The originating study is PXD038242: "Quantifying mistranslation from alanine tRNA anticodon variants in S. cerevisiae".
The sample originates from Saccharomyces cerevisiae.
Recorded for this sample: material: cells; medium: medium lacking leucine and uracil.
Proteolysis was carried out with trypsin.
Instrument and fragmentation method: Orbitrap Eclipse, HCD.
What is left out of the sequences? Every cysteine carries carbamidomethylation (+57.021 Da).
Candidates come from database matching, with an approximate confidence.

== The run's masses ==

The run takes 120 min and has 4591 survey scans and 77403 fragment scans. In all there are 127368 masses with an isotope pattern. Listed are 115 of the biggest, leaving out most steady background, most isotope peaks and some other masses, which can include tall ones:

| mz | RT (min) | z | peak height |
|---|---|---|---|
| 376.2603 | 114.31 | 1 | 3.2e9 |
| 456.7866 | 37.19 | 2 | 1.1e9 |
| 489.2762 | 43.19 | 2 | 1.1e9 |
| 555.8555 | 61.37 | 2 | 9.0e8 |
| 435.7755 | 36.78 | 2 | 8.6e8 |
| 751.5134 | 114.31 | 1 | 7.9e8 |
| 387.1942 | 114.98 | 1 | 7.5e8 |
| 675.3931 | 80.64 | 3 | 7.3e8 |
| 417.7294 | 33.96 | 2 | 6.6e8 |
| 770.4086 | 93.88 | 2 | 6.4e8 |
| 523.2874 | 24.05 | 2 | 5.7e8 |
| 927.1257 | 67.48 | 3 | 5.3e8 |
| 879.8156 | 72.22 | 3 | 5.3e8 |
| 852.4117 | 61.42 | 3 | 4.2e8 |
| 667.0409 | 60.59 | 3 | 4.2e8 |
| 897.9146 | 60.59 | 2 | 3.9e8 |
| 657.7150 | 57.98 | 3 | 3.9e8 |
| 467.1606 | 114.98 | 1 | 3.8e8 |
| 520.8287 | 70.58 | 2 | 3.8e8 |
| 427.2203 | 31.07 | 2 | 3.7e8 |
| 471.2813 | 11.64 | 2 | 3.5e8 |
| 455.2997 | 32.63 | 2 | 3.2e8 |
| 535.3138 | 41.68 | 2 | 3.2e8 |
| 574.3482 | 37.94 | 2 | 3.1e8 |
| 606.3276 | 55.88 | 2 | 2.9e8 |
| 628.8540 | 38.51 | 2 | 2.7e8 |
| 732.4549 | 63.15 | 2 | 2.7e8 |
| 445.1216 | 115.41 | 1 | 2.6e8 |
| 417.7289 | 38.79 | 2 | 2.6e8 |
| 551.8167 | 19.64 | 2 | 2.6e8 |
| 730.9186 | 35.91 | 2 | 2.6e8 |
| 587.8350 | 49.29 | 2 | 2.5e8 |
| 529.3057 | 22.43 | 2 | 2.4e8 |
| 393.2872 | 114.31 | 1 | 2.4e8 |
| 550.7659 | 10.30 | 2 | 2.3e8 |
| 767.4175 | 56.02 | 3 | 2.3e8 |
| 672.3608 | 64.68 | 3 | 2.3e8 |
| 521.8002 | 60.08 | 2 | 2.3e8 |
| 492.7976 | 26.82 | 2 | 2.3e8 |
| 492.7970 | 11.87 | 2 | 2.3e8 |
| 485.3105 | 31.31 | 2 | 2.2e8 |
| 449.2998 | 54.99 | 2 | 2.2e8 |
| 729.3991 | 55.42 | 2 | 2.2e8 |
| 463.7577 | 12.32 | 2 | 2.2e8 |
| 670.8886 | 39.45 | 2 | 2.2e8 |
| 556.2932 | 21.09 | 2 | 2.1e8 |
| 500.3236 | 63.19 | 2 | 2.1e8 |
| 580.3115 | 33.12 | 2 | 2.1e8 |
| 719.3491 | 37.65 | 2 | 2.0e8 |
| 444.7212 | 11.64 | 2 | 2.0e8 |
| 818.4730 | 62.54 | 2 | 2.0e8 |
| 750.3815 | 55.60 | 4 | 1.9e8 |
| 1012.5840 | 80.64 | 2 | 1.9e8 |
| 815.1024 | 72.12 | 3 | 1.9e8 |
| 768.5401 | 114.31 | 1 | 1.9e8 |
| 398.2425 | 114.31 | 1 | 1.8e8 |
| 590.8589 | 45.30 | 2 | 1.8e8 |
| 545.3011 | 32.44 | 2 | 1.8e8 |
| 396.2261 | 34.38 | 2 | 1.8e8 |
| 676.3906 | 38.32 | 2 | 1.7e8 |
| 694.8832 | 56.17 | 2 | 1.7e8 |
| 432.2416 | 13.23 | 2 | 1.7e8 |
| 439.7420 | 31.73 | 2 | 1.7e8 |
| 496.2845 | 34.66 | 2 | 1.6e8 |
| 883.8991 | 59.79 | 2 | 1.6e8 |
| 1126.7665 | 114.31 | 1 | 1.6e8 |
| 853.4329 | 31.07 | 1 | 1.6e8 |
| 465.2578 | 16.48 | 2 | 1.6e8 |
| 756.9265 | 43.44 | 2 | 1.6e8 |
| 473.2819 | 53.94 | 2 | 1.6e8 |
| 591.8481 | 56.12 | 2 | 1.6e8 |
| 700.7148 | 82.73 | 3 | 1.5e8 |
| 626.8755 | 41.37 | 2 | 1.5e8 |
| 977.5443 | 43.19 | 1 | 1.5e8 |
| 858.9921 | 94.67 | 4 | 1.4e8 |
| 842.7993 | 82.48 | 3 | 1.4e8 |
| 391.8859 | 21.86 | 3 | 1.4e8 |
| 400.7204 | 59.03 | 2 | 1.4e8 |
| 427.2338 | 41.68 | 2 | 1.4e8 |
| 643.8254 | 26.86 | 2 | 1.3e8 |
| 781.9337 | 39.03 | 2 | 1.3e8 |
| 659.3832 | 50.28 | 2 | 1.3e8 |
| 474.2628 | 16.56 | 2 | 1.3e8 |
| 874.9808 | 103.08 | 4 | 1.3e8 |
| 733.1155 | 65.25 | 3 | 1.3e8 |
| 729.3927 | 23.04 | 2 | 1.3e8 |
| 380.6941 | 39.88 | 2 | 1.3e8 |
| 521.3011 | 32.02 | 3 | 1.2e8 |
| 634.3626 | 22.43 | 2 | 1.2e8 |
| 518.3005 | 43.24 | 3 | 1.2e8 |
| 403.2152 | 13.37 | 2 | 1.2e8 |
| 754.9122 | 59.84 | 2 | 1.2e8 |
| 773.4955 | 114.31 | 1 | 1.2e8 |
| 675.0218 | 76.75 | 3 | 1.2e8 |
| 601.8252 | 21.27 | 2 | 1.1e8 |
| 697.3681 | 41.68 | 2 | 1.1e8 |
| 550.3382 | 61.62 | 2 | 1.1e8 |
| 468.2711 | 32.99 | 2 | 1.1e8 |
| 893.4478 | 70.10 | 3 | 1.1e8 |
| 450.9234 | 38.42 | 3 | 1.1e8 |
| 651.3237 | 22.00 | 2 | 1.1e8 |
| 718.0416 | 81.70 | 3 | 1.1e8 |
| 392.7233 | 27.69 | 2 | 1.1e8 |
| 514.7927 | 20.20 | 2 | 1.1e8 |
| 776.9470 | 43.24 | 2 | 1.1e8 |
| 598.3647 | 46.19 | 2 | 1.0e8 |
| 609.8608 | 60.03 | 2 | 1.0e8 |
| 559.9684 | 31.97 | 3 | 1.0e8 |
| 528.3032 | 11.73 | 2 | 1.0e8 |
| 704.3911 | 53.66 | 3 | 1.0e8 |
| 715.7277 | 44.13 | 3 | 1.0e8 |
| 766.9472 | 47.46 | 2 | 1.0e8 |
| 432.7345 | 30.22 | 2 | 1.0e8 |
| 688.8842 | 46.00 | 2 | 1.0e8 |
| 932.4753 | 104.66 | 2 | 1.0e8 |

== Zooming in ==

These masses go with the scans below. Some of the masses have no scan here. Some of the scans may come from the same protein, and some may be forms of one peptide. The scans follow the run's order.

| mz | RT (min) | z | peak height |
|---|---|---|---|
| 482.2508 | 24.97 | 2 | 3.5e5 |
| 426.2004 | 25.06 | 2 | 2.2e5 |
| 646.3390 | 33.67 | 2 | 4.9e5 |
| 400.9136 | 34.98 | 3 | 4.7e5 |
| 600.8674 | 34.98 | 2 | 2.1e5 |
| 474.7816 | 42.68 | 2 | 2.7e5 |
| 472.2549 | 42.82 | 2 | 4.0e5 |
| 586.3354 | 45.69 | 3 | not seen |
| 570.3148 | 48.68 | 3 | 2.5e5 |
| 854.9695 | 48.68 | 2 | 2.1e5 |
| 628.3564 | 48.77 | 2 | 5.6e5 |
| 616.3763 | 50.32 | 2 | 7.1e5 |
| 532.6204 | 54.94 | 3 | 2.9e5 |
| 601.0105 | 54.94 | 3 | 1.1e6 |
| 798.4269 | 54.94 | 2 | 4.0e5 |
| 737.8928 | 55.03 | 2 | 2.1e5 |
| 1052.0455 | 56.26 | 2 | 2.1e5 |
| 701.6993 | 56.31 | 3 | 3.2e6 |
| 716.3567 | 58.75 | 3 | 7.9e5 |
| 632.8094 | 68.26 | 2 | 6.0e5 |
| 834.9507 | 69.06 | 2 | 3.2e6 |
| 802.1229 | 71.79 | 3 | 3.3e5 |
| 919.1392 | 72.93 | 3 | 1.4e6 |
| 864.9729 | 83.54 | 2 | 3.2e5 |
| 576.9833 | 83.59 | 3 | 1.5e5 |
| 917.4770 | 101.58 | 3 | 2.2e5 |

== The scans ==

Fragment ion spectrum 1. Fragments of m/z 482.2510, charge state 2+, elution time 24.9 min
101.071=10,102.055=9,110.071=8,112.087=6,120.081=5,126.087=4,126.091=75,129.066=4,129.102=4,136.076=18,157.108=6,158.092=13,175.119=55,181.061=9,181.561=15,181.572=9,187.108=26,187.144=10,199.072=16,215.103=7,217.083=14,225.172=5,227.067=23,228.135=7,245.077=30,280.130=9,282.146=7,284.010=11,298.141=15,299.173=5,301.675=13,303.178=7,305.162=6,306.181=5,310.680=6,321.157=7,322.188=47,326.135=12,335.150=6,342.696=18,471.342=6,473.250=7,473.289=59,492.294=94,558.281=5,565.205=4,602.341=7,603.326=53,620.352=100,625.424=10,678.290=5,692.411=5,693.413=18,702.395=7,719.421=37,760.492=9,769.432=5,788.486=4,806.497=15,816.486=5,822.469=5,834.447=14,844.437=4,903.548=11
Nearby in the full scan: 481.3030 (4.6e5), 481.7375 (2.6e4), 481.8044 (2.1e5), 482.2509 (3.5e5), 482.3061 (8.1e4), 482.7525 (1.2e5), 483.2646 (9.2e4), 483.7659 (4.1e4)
Leading candidate: EDVQK[+42.0106]FR 99%
Protein: Phosphoglycerate kinase (PGK1, P00560)
Fragment annotation:
m/z 101.071: immonium Q
m/z 102.055: a1
m/z 112.087: immonium R-NH3
m/z 120.081: immonium F
m/z 126.091: immonium K(ac)-NH3
m/z 157.108: y1-H2O
m/z 158.092: y1-NH3
m/z 175.119: y1
m/z 187.108: internal DV-CO
m/z 215.103: internal DV
m/z 217.083: a2
m/z 227.067: b2-H2O
m/z 228.135: internal VQ
m/z 245.077: b2
m/z 299.173: internal QK[+42.0106]
m/z 305.162: y2-NH3
m/z 310.680: y4^2
m/z 322.188: y2
m/z 326.135: b3-H2O
m/z 492.294: y3
m/z 602.341: y4-H2O
m/z 603.326: y4-NH3
m/z 620.352: y4
m/z 702.395: y5-NH3
m/z 719.421: y5
m/z 834.447: y6

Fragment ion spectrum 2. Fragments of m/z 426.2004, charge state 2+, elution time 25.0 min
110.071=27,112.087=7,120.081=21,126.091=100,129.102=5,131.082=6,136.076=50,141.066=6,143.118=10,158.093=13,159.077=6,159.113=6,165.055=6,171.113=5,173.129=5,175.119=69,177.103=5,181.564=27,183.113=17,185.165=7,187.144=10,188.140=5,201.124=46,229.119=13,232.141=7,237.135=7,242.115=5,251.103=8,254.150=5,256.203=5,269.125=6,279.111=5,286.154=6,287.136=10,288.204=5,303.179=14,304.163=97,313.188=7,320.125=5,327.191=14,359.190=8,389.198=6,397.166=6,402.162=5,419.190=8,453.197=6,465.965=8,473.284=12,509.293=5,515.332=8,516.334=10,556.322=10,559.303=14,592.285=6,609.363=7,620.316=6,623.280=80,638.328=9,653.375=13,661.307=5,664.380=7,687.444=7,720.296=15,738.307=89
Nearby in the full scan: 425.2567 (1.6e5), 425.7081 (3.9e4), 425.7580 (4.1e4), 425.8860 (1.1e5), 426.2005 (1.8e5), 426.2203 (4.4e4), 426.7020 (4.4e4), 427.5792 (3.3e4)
Leading candidate: IDGFDER 85%
Protein: GPI inositol-deacylase (BST1, P43571)
Fragment annotation:
m/z 112.087: immonium R-NH3
m/z 120.081: immonium F
m/z 158.093: y1-NH3
m/z 175.119: y1
m/z 201.124: a2
m/z 229.119: b2
m/z 286.154: y2-H2O
m/z 287.136: y2-NH3
m/z 304.163: y2
m/z 320.125: internal DGF
m/z 402.162: y3-NH3
m/z 419.190: y3
m/z 623.280: y5
m/z 720.296: y6-H2O
m/z 738.307: y6

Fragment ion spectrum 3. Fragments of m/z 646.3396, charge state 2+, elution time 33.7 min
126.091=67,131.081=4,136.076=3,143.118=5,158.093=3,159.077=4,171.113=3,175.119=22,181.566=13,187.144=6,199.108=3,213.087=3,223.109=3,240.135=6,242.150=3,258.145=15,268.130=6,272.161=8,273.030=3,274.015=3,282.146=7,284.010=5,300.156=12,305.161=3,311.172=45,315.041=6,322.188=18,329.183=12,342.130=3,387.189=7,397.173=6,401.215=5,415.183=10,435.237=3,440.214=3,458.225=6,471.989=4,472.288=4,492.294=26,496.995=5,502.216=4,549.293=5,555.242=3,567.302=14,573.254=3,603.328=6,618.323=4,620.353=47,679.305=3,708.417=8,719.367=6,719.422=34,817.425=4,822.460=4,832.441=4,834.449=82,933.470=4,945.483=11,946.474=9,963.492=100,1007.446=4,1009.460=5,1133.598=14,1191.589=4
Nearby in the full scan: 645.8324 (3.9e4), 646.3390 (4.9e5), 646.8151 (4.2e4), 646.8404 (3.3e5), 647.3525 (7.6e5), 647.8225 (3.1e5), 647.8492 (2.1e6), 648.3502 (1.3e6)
Compared with scan 1, the neutral mass is about 328.18 Da heavier. The peaks in common include scan 1's y1, y2, y3, y4, y5 and y6. Shifted by that mass: scan 1's b2 to 573.254 (b5 here).
Leading candidate: ASK[+42.0106]EDVQK[+42.0106]FR 90%
Protein: Phosphoglycerate kinase (PGK1, P00560)
Fragment annotation:
m/z 126.091: immonium K(ac)-NH3
m/z 131.081: a2
m/z 143.118: immonium K(ac)
m/z 158.093: y1-NH3
m/z 159.077: b2
m/z 175.119: y1
m/z 240.135: internal SK[+42.0106]-H2O
m/z 258.145: internal SK[+42.0106]
m/z 272.161: internal K[+42.0106]E-CO
m/z 282.146: internal K[+42.0106]E-H2O
m/z 300.156: internal K[+42.0106]E
m/z 305.161: y2-NH3
m/z 311.172: b3-H2O
m/z 322.188: y2
m/z 329.183: b3
m/z 387.189: internal SK[+42.0106]E
m/z 397.173: internal K[+42.0106]ED-H2O
m/z 415.183: internal K[+42.0106]ED
m/z 440.214: b4-H2O
m/z 458.225: b4
m/z 492.294: y3
m/z 502.216: internal SK[+42.0106]ED
m/z 555.242: b5-H2O
m/z 567.302: y8^2
m/z 573.254: b5
m/z 603.328: y4-NH3
m/z 620.353: y4
m/z 719.422: y5
m/z 817.425: y6-NH3
m/z 834.449: y6
m/z 945.483: y7-H2O
m/z 946.474: y7-NH3
m/z 963.492: y7
m/z 1133.598: y8

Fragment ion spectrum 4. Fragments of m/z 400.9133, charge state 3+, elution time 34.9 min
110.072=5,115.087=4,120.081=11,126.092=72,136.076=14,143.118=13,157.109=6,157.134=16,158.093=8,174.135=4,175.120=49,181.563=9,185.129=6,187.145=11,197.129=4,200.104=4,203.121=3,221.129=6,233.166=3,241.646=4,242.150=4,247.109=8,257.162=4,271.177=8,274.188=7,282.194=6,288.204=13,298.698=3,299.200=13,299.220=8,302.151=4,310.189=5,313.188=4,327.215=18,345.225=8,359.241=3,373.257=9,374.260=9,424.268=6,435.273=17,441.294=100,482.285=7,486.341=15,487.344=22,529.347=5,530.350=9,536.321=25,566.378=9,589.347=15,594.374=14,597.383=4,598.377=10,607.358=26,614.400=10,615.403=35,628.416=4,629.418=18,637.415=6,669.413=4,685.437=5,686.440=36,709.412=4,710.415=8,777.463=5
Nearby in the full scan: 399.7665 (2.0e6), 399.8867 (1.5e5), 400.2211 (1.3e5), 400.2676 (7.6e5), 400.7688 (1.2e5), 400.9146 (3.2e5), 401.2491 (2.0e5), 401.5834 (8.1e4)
Leading candidate: RK[+42.0106]PK[+42.0106]ATFLR 90%
Protein: Vacuolar transporter chaperone complex subunit 2 (VTC2, P43585)
Fragment annotation:
m/z 120.081: immonium F
m/z 126.092: immonium K(ac)-NH3
m/z 143.118: immonium K(ac)
m/z 157.109: y1-H2O
m/z 158.093: y1-NH3
m/z 175.120: y1
m/z 271.177: y2-NH3
m/z 288.204: y2
m/z 299.220: a2
m/z 310.189: b2-NH3
m/z 327.215: b2
m/z 424.268: b3
m/z 435.273: y3
m/z 536.321: y4
m/z 566.378: a4
m/z 589.347: y5-H2O
m/z 594.374: b4
m/z 607.358: y5
m/z 777.463: y6

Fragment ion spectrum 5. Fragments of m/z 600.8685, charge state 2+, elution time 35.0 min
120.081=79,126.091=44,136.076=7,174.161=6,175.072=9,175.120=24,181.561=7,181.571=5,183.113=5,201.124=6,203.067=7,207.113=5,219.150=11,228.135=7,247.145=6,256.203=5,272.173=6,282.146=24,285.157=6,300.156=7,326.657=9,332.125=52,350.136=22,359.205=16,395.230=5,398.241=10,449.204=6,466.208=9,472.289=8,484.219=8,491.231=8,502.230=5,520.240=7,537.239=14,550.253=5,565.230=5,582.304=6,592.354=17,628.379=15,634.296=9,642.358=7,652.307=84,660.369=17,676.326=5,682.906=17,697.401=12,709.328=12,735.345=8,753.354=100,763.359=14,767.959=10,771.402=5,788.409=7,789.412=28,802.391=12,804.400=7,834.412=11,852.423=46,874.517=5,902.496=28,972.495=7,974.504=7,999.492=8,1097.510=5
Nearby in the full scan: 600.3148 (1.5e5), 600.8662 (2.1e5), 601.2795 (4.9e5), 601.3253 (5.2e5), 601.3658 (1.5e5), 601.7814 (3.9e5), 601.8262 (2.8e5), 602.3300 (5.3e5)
Leading candidate: no peptide assigned

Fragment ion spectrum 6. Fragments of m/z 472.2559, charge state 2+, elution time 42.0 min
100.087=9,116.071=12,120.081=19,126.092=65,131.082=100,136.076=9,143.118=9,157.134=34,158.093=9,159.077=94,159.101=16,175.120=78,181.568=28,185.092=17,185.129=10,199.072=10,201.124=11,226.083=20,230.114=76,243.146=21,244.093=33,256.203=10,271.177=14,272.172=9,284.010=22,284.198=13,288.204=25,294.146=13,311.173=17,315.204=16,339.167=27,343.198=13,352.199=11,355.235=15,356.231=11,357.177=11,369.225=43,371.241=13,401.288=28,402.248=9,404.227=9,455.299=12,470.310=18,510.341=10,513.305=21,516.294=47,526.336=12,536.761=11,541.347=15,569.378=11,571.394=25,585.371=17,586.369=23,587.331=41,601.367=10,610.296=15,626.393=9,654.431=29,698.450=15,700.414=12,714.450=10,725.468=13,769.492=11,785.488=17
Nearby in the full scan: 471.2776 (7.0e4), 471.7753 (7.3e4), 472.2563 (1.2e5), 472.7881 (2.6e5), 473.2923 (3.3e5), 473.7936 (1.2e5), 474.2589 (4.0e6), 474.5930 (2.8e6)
Leading candidate: ENLAFPPR 98%
Protein: Glutamate 5-kinase (PRO1, P32264)
Fragment annotation:
m/z 120.081: immonium F
m/z 158.093: y1-NH3
m/z 175.120: y1
m/z 226.083: b2-H2O
m/z 244.093: b2
m/z 272.172: y2
m/z 339.167: b3-H2O
m/z 352.199: y3-NH3
m/z 357.177: b3
m/z 369.225: y3
m/z 516.294: y4
m/z 587.331: y5
m/z 700.414: y6

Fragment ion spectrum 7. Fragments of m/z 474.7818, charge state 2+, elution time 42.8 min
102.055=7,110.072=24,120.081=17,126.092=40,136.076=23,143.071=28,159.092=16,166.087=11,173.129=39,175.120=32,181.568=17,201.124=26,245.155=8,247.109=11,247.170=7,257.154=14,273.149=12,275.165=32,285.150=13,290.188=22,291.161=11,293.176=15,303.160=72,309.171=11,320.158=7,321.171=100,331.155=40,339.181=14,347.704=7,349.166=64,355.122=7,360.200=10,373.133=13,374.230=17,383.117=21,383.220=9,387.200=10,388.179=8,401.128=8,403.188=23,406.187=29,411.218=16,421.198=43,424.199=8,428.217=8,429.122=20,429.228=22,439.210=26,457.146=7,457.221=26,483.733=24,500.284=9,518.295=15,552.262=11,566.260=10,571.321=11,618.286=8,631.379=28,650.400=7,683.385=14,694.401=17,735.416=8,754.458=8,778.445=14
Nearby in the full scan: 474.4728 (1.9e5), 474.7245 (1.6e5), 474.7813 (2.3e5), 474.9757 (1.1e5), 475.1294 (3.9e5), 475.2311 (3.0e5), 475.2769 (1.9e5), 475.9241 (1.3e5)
Leading candidate: K[+42.0106]FIITER 90%
Protein: Membrane-anchored lipid-binding protein LAM1 (LAM1, P38851)
Fragment annotation:
m/z 102.055: immonium E
m/z 120.081: immonium F
m/z 126.092: immonium K(ac)-NH3
m/z 175.120: y1
m/z 290.188: a2
m/z 387.200: y3-H2O
m/z 388.179: y3-NH3
m/z 500.284: y4-H2O
m/z 518.295: y4
m/z 631.379: y5
m/z 778.445: y6

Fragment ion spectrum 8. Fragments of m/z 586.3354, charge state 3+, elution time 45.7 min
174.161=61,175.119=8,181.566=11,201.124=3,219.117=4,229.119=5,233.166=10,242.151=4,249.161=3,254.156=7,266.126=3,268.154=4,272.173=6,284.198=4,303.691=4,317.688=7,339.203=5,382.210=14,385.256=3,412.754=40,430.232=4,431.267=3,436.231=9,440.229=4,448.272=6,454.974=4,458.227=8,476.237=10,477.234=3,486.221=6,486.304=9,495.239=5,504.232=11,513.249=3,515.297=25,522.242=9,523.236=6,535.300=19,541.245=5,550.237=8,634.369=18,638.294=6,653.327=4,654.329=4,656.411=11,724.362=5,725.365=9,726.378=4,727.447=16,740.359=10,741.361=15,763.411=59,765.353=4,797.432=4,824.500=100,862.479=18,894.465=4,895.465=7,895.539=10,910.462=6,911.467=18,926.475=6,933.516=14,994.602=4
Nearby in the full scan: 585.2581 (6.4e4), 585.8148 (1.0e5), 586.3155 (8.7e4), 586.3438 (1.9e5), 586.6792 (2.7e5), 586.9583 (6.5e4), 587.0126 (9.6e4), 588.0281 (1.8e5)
Leading candidate: IKPEIDAKVEEMVKK 45% / IKPEIDKAVEEMVKK 15%
The peaks leave doubt about the order of one residue pair.
Protein: ATP synthase subunit d, mitochondrial (ATP7, P30902), if the peptide is right
Fragment annotation, assuming the first:
m/z 317.688: y5^2
m/z 382.210: y6^2
m/z 448.272: b8^2
m/z 634.369: y5
m/z 763.411: y6
m/z 862.479: y7
m/z 895.539: b8
m/z 994.602: b9

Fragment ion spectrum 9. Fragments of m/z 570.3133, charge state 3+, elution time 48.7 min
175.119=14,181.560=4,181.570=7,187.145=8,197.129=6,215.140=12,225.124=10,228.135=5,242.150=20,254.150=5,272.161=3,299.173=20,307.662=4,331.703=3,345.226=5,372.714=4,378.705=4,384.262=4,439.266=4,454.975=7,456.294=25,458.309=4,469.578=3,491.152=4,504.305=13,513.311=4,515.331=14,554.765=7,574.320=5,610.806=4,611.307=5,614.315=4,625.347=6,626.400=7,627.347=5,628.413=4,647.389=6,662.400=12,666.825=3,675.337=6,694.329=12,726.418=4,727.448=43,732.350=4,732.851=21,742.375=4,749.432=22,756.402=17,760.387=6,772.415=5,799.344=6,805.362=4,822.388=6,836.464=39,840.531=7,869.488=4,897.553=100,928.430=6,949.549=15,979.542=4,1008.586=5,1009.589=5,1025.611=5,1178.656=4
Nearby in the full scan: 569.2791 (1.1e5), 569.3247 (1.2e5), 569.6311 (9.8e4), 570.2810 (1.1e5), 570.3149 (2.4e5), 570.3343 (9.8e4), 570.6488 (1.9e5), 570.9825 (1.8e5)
Leading candidate: ITGSTATQLSSFK[+42.0106]K[+42.0106]R 90%
Protein: ATP synthase subunit d, mitochondrial (ATP7, P30902)
Fragment annotation:
m/z 175.119: y1
m/z 187.145: a2
m/z 197.129: b2-H2O
m/z 215.140: b2
m/z 254.150: b3-H2O
m/z 272.161: b3
m/z 331.703: y4^2
m/z 345.226: y2
m/z 515.331: y3
m/z 614.315: b7-H2O
m/z 625.347: y10^2
m/z 662.400: y4
m/z 742.375: b8-H2O
m/z 749.432: y5
m/z 760.387: b8
m/z 836.464: y6
m/z 949.549: y7
m/z 1178.656: y9

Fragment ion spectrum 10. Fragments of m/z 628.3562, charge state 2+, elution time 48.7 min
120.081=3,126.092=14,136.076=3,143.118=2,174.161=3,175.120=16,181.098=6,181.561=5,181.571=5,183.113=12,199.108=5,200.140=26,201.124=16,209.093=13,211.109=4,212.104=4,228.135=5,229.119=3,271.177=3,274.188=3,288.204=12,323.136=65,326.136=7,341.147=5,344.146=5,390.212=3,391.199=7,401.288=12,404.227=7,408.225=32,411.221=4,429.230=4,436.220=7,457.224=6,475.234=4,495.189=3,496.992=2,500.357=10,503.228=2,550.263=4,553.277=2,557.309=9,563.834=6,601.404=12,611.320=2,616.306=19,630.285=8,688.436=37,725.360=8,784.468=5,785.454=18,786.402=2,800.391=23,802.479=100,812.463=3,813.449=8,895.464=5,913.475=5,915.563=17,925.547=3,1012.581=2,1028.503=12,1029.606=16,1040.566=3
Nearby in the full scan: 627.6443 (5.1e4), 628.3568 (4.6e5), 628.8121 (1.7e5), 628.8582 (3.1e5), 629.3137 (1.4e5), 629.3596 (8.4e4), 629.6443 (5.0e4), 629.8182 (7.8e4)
Leading candidate: EPNINSTVILR 99%
Protein: tRNA (uracil-O(2)-)-methyltransferase (TRM44, Q02648)
Fragment annotation:
m/z 175.120: y1
m/z 183.113: internal TV-H2O
m/z 199.108: a2
m/z 200.140: internal NI-CO
m/z 201.124: internal TV
m/z 209.093: b2-H2O
m/z 212.104: internal PN
m/z 228.135: internal NI
m/z 271.177: y2-NH3
m/z 288.204: y2
m/z 323.136: b3-H2O
m/z 341.147: b3
m/z 401.288: y3
m/z 436.220: b4-H2O
m/z 500.357: y4
m/z 550.263: b5-H2O
m/z 563.834: y10^2
m/z 601.404: y5
m/z 688.436: y6
m/z 784.468: y7-H2O
m/z 785.454: y7-NH3
m/z 802.479: y7
m/z 915.563: y8
m/z 1012.581: y9-NH3
m/z 1029.606: y9

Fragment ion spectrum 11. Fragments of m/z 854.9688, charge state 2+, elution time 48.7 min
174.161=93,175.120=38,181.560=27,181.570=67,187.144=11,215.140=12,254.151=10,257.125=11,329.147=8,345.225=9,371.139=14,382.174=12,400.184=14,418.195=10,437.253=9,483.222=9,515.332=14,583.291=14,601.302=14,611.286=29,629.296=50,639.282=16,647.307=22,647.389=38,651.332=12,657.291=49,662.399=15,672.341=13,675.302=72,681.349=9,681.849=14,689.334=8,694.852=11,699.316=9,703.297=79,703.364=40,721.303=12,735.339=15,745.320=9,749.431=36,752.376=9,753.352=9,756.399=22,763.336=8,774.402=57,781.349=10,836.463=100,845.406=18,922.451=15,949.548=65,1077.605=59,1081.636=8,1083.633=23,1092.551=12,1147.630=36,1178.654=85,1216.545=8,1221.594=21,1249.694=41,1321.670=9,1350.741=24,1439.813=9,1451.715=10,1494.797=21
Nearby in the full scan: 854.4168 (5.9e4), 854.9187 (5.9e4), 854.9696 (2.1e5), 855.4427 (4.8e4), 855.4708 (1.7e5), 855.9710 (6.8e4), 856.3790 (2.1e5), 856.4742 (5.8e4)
The same neutral mass as scan 9, in a different charge state and at about the same time. Shared peaks include scan 9's y1, y2, y3, y4, y5, y6, y7 and y9.
Leading candidate: ITGSTATQLSSFK[+42.0106]K[+42.0106]R 90%
Protein: ATP synthase subunit d, mitochondrial (ATP7, P30902)
Fragment annotation:
m/z 175.120: y1
m/z 187.144: a2
m/z 215.140: b2
m/z 254.151: b3-H2O
m/z 345.225: y2
m/z 515.332: y3
m/z 662.399: y4
m/z 749.431: y5
m/z 836.463: y6
m/z 949.548: y7
m/z 1077.605: y8
m/z 1178.654: y9
m/z 1249.694: y10
m/z 1350.741: y11
m/z 1494.797: y13

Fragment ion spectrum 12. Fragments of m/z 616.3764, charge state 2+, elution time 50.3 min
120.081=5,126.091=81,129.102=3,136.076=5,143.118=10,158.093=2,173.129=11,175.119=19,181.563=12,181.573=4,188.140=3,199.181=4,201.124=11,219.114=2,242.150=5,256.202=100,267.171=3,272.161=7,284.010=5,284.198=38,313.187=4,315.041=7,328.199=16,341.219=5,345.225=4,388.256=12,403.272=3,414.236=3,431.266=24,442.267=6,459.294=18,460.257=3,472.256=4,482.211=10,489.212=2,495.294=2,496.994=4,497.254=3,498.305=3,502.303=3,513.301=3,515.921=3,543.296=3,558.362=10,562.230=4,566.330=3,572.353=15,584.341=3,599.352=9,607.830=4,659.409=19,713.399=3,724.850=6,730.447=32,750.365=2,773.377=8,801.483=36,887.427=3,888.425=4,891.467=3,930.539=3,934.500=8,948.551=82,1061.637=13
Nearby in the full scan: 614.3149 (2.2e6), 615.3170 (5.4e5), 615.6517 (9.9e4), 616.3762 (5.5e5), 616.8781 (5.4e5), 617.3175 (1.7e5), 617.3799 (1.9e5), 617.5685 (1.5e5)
Leading candidate: K[+42.0106]LFAATVAK[+42.0106]AK 85% / K[+42.0106]LFAATVAKAK[+42.0106] 5%
Same sequence; the site is what is uncertain.
Protein: Phosphoglycerate kinase (PGK1, P00560)
Fragment annotation, assuming the first:
m/z 120.081: immonium F
m/z 126.091: immonium K(ac)-NH3
m/z 129.102: y1-H2O
m/z 143.118: a1
m/z 201.124: y2-NH3
m/z 219.114: internal FA
m/z 242.150: internal AK[+42.0106]
m/z 256.202: a2
m/z 267.171: b2-NH3
m/z 272.161: internal ATV
m/z 284.198: b2
m/z 313.187: internal AK[+42.0106]A
m/z 341.219: internal VAK[+42.0106]
m/z 388.256: y3
m/z 403.272: a3
m/z 414.236: b3-NH3
m/z 431.266: b3
m/z 442.267: y4-NH3
m/z 459.294: y4
m/z 502.303: b4
m/z 558.362: y5
m/z 659.409: y6
m/z 730.447: y7
m/z 801.483: y8
m/z 930.539: y9-H2O
m/z 948.551: y9
m/z 1061.637: y10

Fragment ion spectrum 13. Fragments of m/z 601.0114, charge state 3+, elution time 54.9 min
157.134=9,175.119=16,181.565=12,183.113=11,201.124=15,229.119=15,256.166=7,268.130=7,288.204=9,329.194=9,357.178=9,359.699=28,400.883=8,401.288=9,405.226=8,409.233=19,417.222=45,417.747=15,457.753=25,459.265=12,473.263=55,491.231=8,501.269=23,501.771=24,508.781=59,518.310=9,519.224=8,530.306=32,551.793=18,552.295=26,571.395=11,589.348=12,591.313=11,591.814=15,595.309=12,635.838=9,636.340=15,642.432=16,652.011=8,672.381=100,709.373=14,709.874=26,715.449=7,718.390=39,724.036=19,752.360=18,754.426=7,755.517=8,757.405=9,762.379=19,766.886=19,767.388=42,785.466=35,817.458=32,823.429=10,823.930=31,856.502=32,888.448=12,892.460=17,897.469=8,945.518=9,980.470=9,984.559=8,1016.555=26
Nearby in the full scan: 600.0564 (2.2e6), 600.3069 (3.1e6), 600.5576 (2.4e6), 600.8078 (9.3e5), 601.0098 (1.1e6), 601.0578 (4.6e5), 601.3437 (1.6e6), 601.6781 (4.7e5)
Leading candidate: PK[+42.0106]HLAEVQAIAAIGQGR 98%
Protein: Glutamate 5-kinase (PRO1, P32264)
Fragment annotation:
m/z 175.119: y1
m/z 201.124: internal EV-CO
m/z 229.119: internal EV
m/z 256.166: internal AIA
m/z 357.178: internal EVQ
m/z 359.699: b6^2
m/z 405.226: b3
m/z 409.233: b7^2
m/z 417.222: y4
m/z 473.263: b8^2
m/z 508.781: b9^2
m/z 518.310: b4
m/z 530.306: y5
m/z 589.348: b5
m/z 672.381: y7
m/z 718.390: b6
m/z 785.466: y8
m/z 817.458: b7
m/z 856.502: y9
m/z 945.518: b8
m/z 984.559: y10
m/z 1016.555: b9

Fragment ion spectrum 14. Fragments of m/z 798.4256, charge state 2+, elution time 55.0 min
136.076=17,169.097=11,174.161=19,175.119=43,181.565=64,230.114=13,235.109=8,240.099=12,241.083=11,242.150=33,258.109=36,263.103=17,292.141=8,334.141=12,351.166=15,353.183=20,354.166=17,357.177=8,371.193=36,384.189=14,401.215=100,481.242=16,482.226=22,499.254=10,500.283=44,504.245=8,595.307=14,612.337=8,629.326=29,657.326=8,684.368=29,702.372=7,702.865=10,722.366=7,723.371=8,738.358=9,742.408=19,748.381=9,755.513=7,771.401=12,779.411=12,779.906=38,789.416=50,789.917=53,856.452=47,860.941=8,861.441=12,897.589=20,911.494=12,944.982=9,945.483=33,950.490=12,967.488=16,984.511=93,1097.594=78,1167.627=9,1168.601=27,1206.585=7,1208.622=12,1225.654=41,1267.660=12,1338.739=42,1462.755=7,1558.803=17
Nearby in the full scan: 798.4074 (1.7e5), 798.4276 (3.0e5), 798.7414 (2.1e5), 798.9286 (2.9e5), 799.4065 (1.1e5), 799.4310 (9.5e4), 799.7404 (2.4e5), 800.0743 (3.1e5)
Leading candidate: QELQIQNLEVPER 99%
Protein: Vacuolar transporter chaperone complex subunit 2 (VTC2, P43585)
Fragment annotation:
m/z 175.119: y1
m/z 230.114: a2
m/z 240.099: b2-H2O
m/z 241.083: b2-NH3
m/z 242.150: internal LQ
m/z 258.109: b2
m/z 353.183: b3-H2O
m/z 354.166: b3-NH3
m/z 357.177: internal NLE
m/z 371.193: b3
m/z 384.189: y3-NH3
m/z 401.215: y3
m/z 481.242: b4-H2O
m/z 482.226: b4-NH3
m/z 499.254: b4
m/z 500.283: y4
m/z 595.307: b5-NH3
m/z 612.337: b5
m/z 629.326: y5
m/z 723.371: b6-NH3
m/z 742.408: y6
m/z 789.416: parent-H2O^2
m/z 789.917: parent-NH3^2
m/z 856.452: y7
m/z 950.490: b8-NH3
m/z 967.488: y8-NH3
m/z 984.511: y8
m/z 1097.594: y9
m/z 1208.622: y10-NH3
m/z 1225.654: y10
m/z 1338.739: y11

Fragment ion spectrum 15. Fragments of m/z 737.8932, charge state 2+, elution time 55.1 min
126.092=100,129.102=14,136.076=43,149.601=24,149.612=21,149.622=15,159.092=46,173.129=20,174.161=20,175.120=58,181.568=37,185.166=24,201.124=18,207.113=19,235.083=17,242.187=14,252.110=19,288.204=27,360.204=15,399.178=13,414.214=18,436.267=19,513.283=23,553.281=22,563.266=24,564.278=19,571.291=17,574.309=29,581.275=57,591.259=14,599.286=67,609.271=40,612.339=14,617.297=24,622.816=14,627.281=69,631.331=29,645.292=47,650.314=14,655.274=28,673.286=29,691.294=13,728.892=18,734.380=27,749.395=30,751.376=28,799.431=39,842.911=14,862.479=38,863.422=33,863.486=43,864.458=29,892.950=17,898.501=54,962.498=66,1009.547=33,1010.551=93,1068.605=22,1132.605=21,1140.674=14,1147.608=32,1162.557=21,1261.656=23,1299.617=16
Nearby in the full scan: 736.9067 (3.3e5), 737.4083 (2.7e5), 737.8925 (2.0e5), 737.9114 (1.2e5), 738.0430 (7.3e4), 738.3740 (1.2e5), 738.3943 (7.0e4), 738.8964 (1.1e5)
Leading candidate: VGWK[+42.0106]VEK[+42.0106]EM[+15.9949]LR 90%
Protein: tRNA (uracil-O(2)-)-methyltransferase (TRM44, Q02648)
Fragment annotation:
m/z 126.092: immonium K(ac)-NH3
m/z 129.102: a2
m/z 159.092: immonium W
m/z 175.120: y1
m/z 288.204: y2
m/z 513.283: b4
m/z 564.278: y4
m/z 612.339: b5
m/z 728.892: parent-H2O^2
m/z 734.380: y5
m/z 799.431: y6-CH4SO
m/z 863.422: y6
m/z 898.501: y7-CH4SO
m/z 962.498: y7
m/z 1068.605: y8-CH4SO
m/z 1132.605: y8

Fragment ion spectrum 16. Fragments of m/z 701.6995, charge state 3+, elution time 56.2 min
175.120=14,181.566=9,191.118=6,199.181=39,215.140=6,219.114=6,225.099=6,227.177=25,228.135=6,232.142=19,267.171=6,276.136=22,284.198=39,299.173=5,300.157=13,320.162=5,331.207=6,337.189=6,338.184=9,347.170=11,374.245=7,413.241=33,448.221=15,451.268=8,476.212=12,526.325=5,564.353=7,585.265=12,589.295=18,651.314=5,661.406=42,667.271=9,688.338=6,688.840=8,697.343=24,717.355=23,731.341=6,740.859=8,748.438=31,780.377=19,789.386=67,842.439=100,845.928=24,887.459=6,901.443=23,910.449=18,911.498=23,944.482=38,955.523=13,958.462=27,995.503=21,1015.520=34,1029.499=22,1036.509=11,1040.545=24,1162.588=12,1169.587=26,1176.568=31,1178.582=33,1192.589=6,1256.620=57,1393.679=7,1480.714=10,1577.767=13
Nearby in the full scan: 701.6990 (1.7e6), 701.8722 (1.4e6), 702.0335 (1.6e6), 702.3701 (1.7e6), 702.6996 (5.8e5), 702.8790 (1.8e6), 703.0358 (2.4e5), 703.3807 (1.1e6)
Leading candidate: LK[+42.0106]ELPSHSEEYSPLLYR 99%
Protein: Vacuolar transporter chaperone complex subunit 2 (VTC2, P43585)
Fragment annotation:
m/z 175.120: y1
m/z 199.181: internal LL-CO
m/z 225.099: internal SH
m/z 227.177: internal LL
m/z 267.171: b2-NH3
m/z 284.198: b2
m/z 300.157: internal K[+42.0106]E
m/z 331.207: y5^2
m/z 338.184: y2
m/z 413.241: b3
m/z 451.268: y3
m/z 526.325: b4
m/z 564.353: y4
m/z 661.406: y5
m/z 667.271: internal PSHSEE
m/z 688.338: y11-H2O^2
m/z 688.840: y11-H2O^2 13C
m/z 697.343: y11^2
m/z 740.859: y12^2
m/z 748.438: y6
m/z 780.377: y13-H2O^2
m/z 789.386: y13^2
m/z 845.928: y14^2
m/z 901.443: y15-H2O^2
m/z 910.449: y15^2
m/z 911.498: y7
m/z 995.503: y16^2
m/z 1040.545: y8
m/z 1169.587: y9
m/z 1192.589: b10
m/z 1256.620: y10
m/z 1393.679: y11
m/z 1480.714: y12
m/z 1577.767: y13

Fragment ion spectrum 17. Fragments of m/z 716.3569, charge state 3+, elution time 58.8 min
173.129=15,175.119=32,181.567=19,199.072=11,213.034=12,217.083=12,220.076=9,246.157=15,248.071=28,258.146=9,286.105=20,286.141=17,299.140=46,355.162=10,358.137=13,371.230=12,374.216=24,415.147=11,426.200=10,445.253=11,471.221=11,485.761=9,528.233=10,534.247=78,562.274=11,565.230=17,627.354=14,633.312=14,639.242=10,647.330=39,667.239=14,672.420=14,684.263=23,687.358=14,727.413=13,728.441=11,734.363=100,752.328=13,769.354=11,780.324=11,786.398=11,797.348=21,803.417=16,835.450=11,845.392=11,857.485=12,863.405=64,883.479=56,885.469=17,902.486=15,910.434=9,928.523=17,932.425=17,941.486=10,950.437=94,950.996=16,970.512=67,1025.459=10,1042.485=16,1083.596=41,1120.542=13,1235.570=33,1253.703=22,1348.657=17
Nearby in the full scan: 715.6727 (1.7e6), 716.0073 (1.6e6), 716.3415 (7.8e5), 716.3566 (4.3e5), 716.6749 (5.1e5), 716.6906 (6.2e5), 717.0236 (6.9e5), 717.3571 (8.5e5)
Leading candidate: SCETSESLK[+42.0106]LSPVHEFVR 99%
Protein: tRNA (uracil-O(2)-)-methyltransferase (TRM44, Q02648)
Fragment annotation:
m/z 175.119: y1
m/z 220.076: a2
m/z 248.071: b2
m/z 371.230: internal SLK[+42.0106]
m/z 485.761: y8^2
m/z 627.354: y10^2
m/z 687.358: y5
m/z 727.413: y12^2
m/z 835.450: y14^2
m/z 883.479: y7
m/z 941.486: y16-H2O^2
m/z 970.512: y8
m/z 1083.596: y9
m/z 1253.703: y10

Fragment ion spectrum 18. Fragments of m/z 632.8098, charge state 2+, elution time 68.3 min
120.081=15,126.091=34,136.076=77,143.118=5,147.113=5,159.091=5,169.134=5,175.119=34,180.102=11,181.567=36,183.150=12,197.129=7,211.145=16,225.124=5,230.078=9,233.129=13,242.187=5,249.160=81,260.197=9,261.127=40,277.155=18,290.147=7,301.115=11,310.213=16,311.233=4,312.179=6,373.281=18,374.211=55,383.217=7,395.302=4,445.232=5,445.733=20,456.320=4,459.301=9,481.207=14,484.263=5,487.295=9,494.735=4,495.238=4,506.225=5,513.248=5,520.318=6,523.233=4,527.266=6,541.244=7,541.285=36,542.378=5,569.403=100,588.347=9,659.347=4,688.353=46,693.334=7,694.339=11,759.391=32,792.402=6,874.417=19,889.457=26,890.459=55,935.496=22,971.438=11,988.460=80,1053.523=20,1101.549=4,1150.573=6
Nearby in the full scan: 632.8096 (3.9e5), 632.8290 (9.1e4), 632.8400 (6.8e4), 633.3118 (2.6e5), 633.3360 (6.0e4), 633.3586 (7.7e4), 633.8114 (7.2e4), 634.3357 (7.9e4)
Leading candidate: YINDAFGTAHR 99%
Protein: Phosphoglycerate kinase (PGK1, P00560)
Fragment annotation:
m/z 120.081: immonium F
m/z 136.076: immonium Y
m/z 175.119: y1
m/z 230.078: internal ND
m/z 249.160: a2
m/z 277.155: b2
m/z 301.115: internal NDA
m/z 312.179: y2
m/z 383.217: y3
m/z 484.263: y4
m/z 494.735: y9^2
m/z 495.238: y9^2 13C
m/z 506.225: b4
m/z 541.285: y5
m/z 688.353: y6
m/z 759.391: y7
m/z 874.417: y8
m/z 971.438: y9-NH3
m/z 988.460: y9
m/z 1101.549: y10

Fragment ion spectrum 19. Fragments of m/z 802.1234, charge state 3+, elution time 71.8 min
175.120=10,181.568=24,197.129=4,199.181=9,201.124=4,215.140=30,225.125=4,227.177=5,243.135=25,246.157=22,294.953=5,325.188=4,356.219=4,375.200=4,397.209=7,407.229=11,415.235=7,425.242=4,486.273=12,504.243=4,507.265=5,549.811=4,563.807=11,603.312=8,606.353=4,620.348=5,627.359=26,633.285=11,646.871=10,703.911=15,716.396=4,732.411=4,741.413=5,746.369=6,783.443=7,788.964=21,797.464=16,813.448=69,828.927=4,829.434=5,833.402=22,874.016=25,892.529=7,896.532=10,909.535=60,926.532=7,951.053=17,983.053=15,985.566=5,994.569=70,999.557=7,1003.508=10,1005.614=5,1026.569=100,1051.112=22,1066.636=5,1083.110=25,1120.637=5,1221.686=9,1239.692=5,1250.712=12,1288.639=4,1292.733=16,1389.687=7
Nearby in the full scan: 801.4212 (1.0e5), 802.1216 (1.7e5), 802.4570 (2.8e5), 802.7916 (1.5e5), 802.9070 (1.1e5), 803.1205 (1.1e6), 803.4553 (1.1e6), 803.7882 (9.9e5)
Leading candidate: LLLESIDASK[+42.0106]PEK[+42.0106]VK[+42.0106]PLNQR 30%
Protein: GPI inositol-deacylase (BST1, P43571), if the peptide is right
Fragment annotation:
m/z 175.120: y1
m/z 199.181: a2
m/z 227.177: b2
m/z 325.188: internal PLN
m/z 356.219: internal LLE
m/z 397.209: internal K[+42.0106]PE
m/z 627.359: y5
m/z 646.871: y10^2
m/z 797.464: y6
m/z 896.532: y7
m/z 985.566: b17-H2O^2
m/z 994.569: b17^2
m/z 1066.636: y8
m/z 1292.733: y10

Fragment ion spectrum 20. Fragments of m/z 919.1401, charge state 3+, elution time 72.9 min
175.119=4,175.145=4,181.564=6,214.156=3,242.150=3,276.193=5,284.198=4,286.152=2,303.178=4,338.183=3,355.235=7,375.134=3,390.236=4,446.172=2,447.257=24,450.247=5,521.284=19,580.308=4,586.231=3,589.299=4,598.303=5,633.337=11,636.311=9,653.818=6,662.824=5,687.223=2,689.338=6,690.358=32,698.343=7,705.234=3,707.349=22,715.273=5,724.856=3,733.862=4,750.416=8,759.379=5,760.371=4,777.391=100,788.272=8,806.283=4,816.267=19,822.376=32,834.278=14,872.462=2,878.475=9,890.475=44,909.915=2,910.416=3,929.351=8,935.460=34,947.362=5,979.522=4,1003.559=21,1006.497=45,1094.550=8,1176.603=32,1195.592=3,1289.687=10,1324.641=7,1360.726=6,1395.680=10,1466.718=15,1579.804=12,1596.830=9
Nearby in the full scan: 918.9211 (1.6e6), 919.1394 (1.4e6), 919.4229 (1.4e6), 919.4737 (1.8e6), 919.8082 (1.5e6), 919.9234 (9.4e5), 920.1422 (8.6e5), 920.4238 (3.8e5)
Leading candidate: LSHLEK[+42.0106]QTDTEAAIK[+42.0106]ALDADAFQR 90%
Protein: Vacuolar transporter chaperone complex subunit 2 (VTC2, P43585)
Fragment annotation:
m/z 175.119: y1
m/z 214.156: internal K[+42.0106]A-CO
m/z 242.150: internal K[+42.0106]A
m/z 284.198: internal IK[+42.0106]
m/z 286.152: y2-NH3
m/z 303.178: y2
m/z 338.183: b3
m/z 355.235: internal AIK[+42.0106]
m/z 450.247: y3
m/z 521.284: y4
m/z 580.308: b5
m/z 589.299: b10-H2O^2
m/z 598.303: b10^2
m/z 636.311: y5
m/z 653.818: b11-H2O^2
m/z 662.824: b11^2
m/z 689.338: y6-H2O
m/z 698.343: b12^2
m/z 707.349: y6
m/z 724.856: b13-H2O^2
m/z 733.862: b13^2
m/z 750.416: b6
m/z 822.376: y7
m/z 878.475: b7
m/z 935.460: y8
m/z 979.522: b8
m/z 1006.497: y9
m/z 1094.550: b9
m/z 1176.603: y10
m/z 1195.592: b10
m/z 1289.687: y11
m/z 1324.641: b11
m/z 1360.726: y12
m/z 1395.680: b12
m/z 1466.718: b13
m/z 1579.804: b14

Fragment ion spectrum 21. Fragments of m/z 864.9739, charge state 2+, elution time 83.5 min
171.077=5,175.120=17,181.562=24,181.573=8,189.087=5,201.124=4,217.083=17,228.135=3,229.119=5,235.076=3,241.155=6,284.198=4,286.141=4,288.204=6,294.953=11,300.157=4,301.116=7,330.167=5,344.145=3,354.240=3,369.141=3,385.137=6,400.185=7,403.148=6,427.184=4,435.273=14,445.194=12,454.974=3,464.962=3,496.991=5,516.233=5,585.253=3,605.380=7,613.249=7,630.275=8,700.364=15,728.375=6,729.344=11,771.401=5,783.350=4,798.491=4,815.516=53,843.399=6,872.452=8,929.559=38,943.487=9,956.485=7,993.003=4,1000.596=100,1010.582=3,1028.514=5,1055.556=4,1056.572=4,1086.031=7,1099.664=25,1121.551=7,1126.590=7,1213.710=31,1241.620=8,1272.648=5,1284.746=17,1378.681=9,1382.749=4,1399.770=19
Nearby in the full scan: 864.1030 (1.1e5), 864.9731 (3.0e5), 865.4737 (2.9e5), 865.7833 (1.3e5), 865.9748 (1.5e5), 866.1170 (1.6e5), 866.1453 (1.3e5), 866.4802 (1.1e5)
Leading candidate: TDIDANVANPLK[+42.0106]FLR 99%
Protein: Vacuolar transporter chaperone complex subunit 2 (VTC2, P43585)
Fragment annotation:
m/z 175.120: y1
m/z 189.087: a2
m/z 201.124: internal DI-CO
m/z 217.083: b2
m/z 229.119: internal DI
m/z 284.198: internal LK[+42.0106]
m/z 288.204: y2
m/z 300.157: internal IDA
m/z 301.116: internal DAN
m/z 330.167: b3
m/z 344.145: internal DID
m/z 400.185: internal DANV
m/z 427.184: b4-H2O
m/z 435.273: y3
m/z 445.194: b4
m/z 516.233: b5
m/z 605.380: y4
m/z 613.249: b6-NH3
m/z 630.275: b6
m/z 729.344: b7
m/z 783.350: b8-NH3
m/z 798.491: y6-NH3
m/z 815.516: y6
m/z 929.559: y7
m/z 1000.596: y8
m/z 1099.664: y9
m/z 1213.710: y10
m/z 1284.746: y11
m/z 1382.749: y12-NH3
m/z 1399.770: y12

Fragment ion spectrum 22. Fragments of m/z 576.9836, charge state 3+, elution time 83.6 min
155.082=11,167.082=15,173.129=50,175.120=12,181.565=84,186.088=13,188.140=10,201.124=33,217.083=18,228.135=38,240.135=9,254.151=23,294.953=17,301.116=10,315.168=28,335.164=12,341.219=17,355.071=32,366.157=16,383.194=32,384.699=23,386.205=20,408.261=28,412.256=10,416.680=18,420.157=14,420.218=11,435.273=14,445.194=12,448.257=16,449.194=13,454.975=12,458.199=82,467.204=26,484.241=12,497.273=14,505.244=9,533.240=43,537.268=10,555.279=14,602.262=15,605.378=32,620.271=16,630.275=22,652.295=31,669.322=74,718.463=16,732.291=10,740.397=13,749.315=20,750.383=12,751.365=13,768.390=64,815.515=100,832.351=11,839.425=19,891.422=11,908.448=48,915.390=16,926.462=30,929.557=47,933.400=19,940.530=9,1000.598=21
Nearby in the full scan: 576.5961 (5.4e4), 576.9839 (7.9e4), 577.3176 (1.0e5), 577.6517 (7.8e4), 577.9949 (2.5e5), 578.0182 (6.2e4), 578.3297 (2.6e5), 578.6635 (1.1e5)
Same neutral mass as scan 21, at another charge and at about the same time. The peaks in common include that scan's b4, b6, y1, y3, y4, y6, y7 and y8.
Leading candidate: TDIDANVANPLK[+42.0106]FLR 99%
Protein: Vacuolar transporter chaperone complex subunit 2 (VTC2, P43585)
Fragment annotation:
m/z 175.120: y1
m/z 217.083: b2
m/z 301.116: internal DAN
m/z 408.261: y6^2
m/z 435.273: y3
m/z 445.194: b4
m/z 605.378: y4
m/z 630.275: b6
m/z 718.463: y5
m/z 815.515: y6
m/z 929.557: y7
m/z 1000.598: y8

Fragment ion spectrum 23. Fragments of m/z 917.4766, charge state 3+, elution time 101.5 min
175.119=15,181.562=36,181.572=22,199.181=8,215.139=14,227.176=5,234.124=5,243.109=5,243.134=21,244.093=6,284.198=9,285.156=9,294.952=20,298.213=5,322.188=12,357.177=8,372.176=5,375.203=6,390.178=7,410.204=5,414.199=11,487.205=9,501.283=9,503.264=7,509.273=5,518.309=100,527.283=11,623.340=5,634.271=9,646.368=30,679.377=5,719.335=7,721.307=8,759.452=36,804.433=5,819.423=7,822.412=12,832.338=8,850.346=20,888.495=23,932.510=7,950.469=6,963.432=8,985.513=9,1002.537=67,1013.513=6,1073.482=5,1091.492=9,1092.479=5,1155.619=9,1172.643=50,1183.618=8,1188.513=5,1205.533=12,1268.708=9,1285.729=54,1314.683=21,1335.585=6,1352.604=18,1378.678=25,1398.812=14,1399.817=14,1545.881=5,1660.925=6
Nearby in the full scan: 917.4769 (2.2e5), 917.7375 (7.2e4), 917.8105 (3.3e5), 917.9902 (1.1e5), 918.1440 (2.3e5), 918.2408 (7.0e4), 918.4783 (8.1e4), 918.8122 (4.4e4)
Leading candidate: LEEDFSEIQNFIIK[+42.0106]NELQPVFR 99%
Protein: Vacuolar transporter chaperone complex subunit 2 (VTC2, P43585)
Fragment annotation:
m/z 175.119: y1
m/z 199.181: internal II-CO
m/z 215.139: a2
m/z 227.176: internal II
m/z 243.109: internal QN
m/z 243.134: b2
m/z 244.093: internal NE
m/z 284.198: internal IK[+42.0106]
m/z 285.156: internal K[+42.0106]N
m/z 322.188: y2
m/z 357.177: internal NEL
m/z 372.176: b3
m/z 375.203: internal NFI
m/z 390.178: internal QNF
m/z 414.199: internal K[+42.0106]NE
m/z 487.205: b4
m/z 501.283: y4-NH3
m/z 503.264: internal IQNF
m/z 518.309: y4
m/z 527.283: internal IK[+42.0106]NE
m/z 634.271: b5
m/z 646.368: y5
m/z 721.307: b6
m/z 759.452: y6
m/z 832.338: b7-H2O
m/z 850.346: b7
m/z 888.495: y7
m/z 963.432: b8
m/z 985.513: y8-NH3
m/z 1002.537: y8
m/z 1073.482: b9-H2O
m/z 1091.492: b9
m/z 1155.619: y9-NH3
m/z 1172.643: y9
m/z 1188.513: b10-NH3
m/z 1205.533: b10
m/z 1268.708: y10-NH3
m/z 1285.729: y10
m/z 1335.585: b11-NH3
m/z 1352.604: b11
m/z 1398.812: y11
m/z 1399.817: y11 13C
m/z 1545.881: y12

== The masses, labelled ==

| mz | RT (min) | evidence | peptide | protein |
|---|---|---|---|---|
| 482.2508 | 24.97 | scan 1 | EDVQK[+42.0106]FR | PGK1 |
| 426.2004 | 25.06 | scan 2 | IDGFDER | BST1 |
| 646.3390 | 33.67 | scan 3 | ASK[+42.0106]EDVQK[+42.0106]FR | PGK1 |
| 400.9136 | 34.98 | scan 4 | RK[+42.0106]PK[+42.0106]ATFLR | VTC2 |
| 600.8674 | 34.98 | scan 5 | not assigned | - |
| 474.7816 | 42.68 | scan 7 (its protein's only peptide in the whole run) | K[+42.0106]FIITER | LAM1 (rests on one peptide) |
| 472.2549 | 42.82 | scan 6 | ENLAFPPR | PRO1 |
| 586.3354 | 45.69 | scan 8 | IKPEIDAKVEEMVKK (only a guess) | ATP7, if the peptide is right |
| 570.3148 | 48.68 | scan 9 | ITGSTATQLSSFK[+42.0106]K[+42.0106]R | ATP7 |
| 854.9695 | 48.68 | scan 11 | ITGSTATQLSSFK[+42.0106]K[+42.0106]R | ATP7 |
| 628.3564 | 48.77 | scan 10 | EPNINSTVILR | TRM44 |
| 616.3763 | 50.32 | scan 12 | K[+42.0106]LFAATVAK[+42.0106]AK (site uncertain) | PGK1 |
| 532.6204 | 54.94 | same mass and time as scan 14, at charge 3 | QELQIQNLEVPER | VTC2 |
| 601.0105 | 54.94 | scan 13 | PK[+42.0106]HLAEVQAIAAIGQGR | PRO1 |
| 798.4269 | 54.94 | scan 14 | QELQIQNLEVPER | VTC2 |
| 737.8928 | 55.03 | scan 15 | VGWK[+42.0106]VEK[+42.0106]EM[+15.9949]LR | TRM44 |
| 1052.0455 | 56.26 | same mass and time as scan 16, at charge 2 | LK[+42.0106]ELPSHSEEYSPLLYR | VTC2 |
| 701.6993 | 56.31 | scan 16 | LK[+42.0106]ELPSHSEEYSPLLYR | VTC2 |
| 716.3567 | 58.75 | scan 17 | SCETSESLK[+42.0106]LSPVHEFVR | TRM44 |
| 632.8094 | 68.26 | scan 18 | YINDAFGTAHR | PGK1 |
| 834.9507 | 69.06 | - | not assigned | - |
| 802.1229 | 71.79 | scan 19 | LLLESIDASK[+42.0106]PEK[+42.0106]VK[+42.0106]PLNQR (only a guess) | BST1, if the peptide is right |
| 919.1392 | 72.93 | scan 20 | LSHLEK[+42.0106]QTDTEAAIK[+42.0106]ALDADAFQR | VTC2 |
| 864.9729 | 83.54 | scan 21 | TDIDANVANPLK[+42.0106]FLR | VTC2 |
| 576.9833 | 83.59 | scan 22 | TDIDANVANPLK[+42.0106]FLR | VTC2 |
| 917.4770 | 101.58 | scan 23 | LEEDFSEIQNFIIK[+42.0106]NELQPVFR | VTC2 |

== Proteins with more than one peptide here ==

- Scans 1, 3, 12 and 18: 4 peptides of Phosphoglycerate kinase (PGK1, P00560). These scans cover residues 140-149, 159-169 and 320-330 of its 416 residues.
- Scans 4, 14, 16, 20, 21, 22 and 23: 6 peptides of Vacuolar transporter chaperone complex subunit 2 (VTC2, P43585). These scans cover residues 79-102, 150-166, 380-401, 448-462, 635-643 and 795-807 of its 828 residues.
- Scans 6 and 13: 2 peptides of Glutamate 5-kinase (PRO1, P32264). These scans cover residues 72-88 and 421-428 of its 428 residues.
- Scans 10, 15 and 17: 3 peptides of tRNA (uracil-O(2)-)-methyltransferase (TRM44, Q02648). These scans cover residues 62-72, 124-141 and 504-514 of its 567 residues.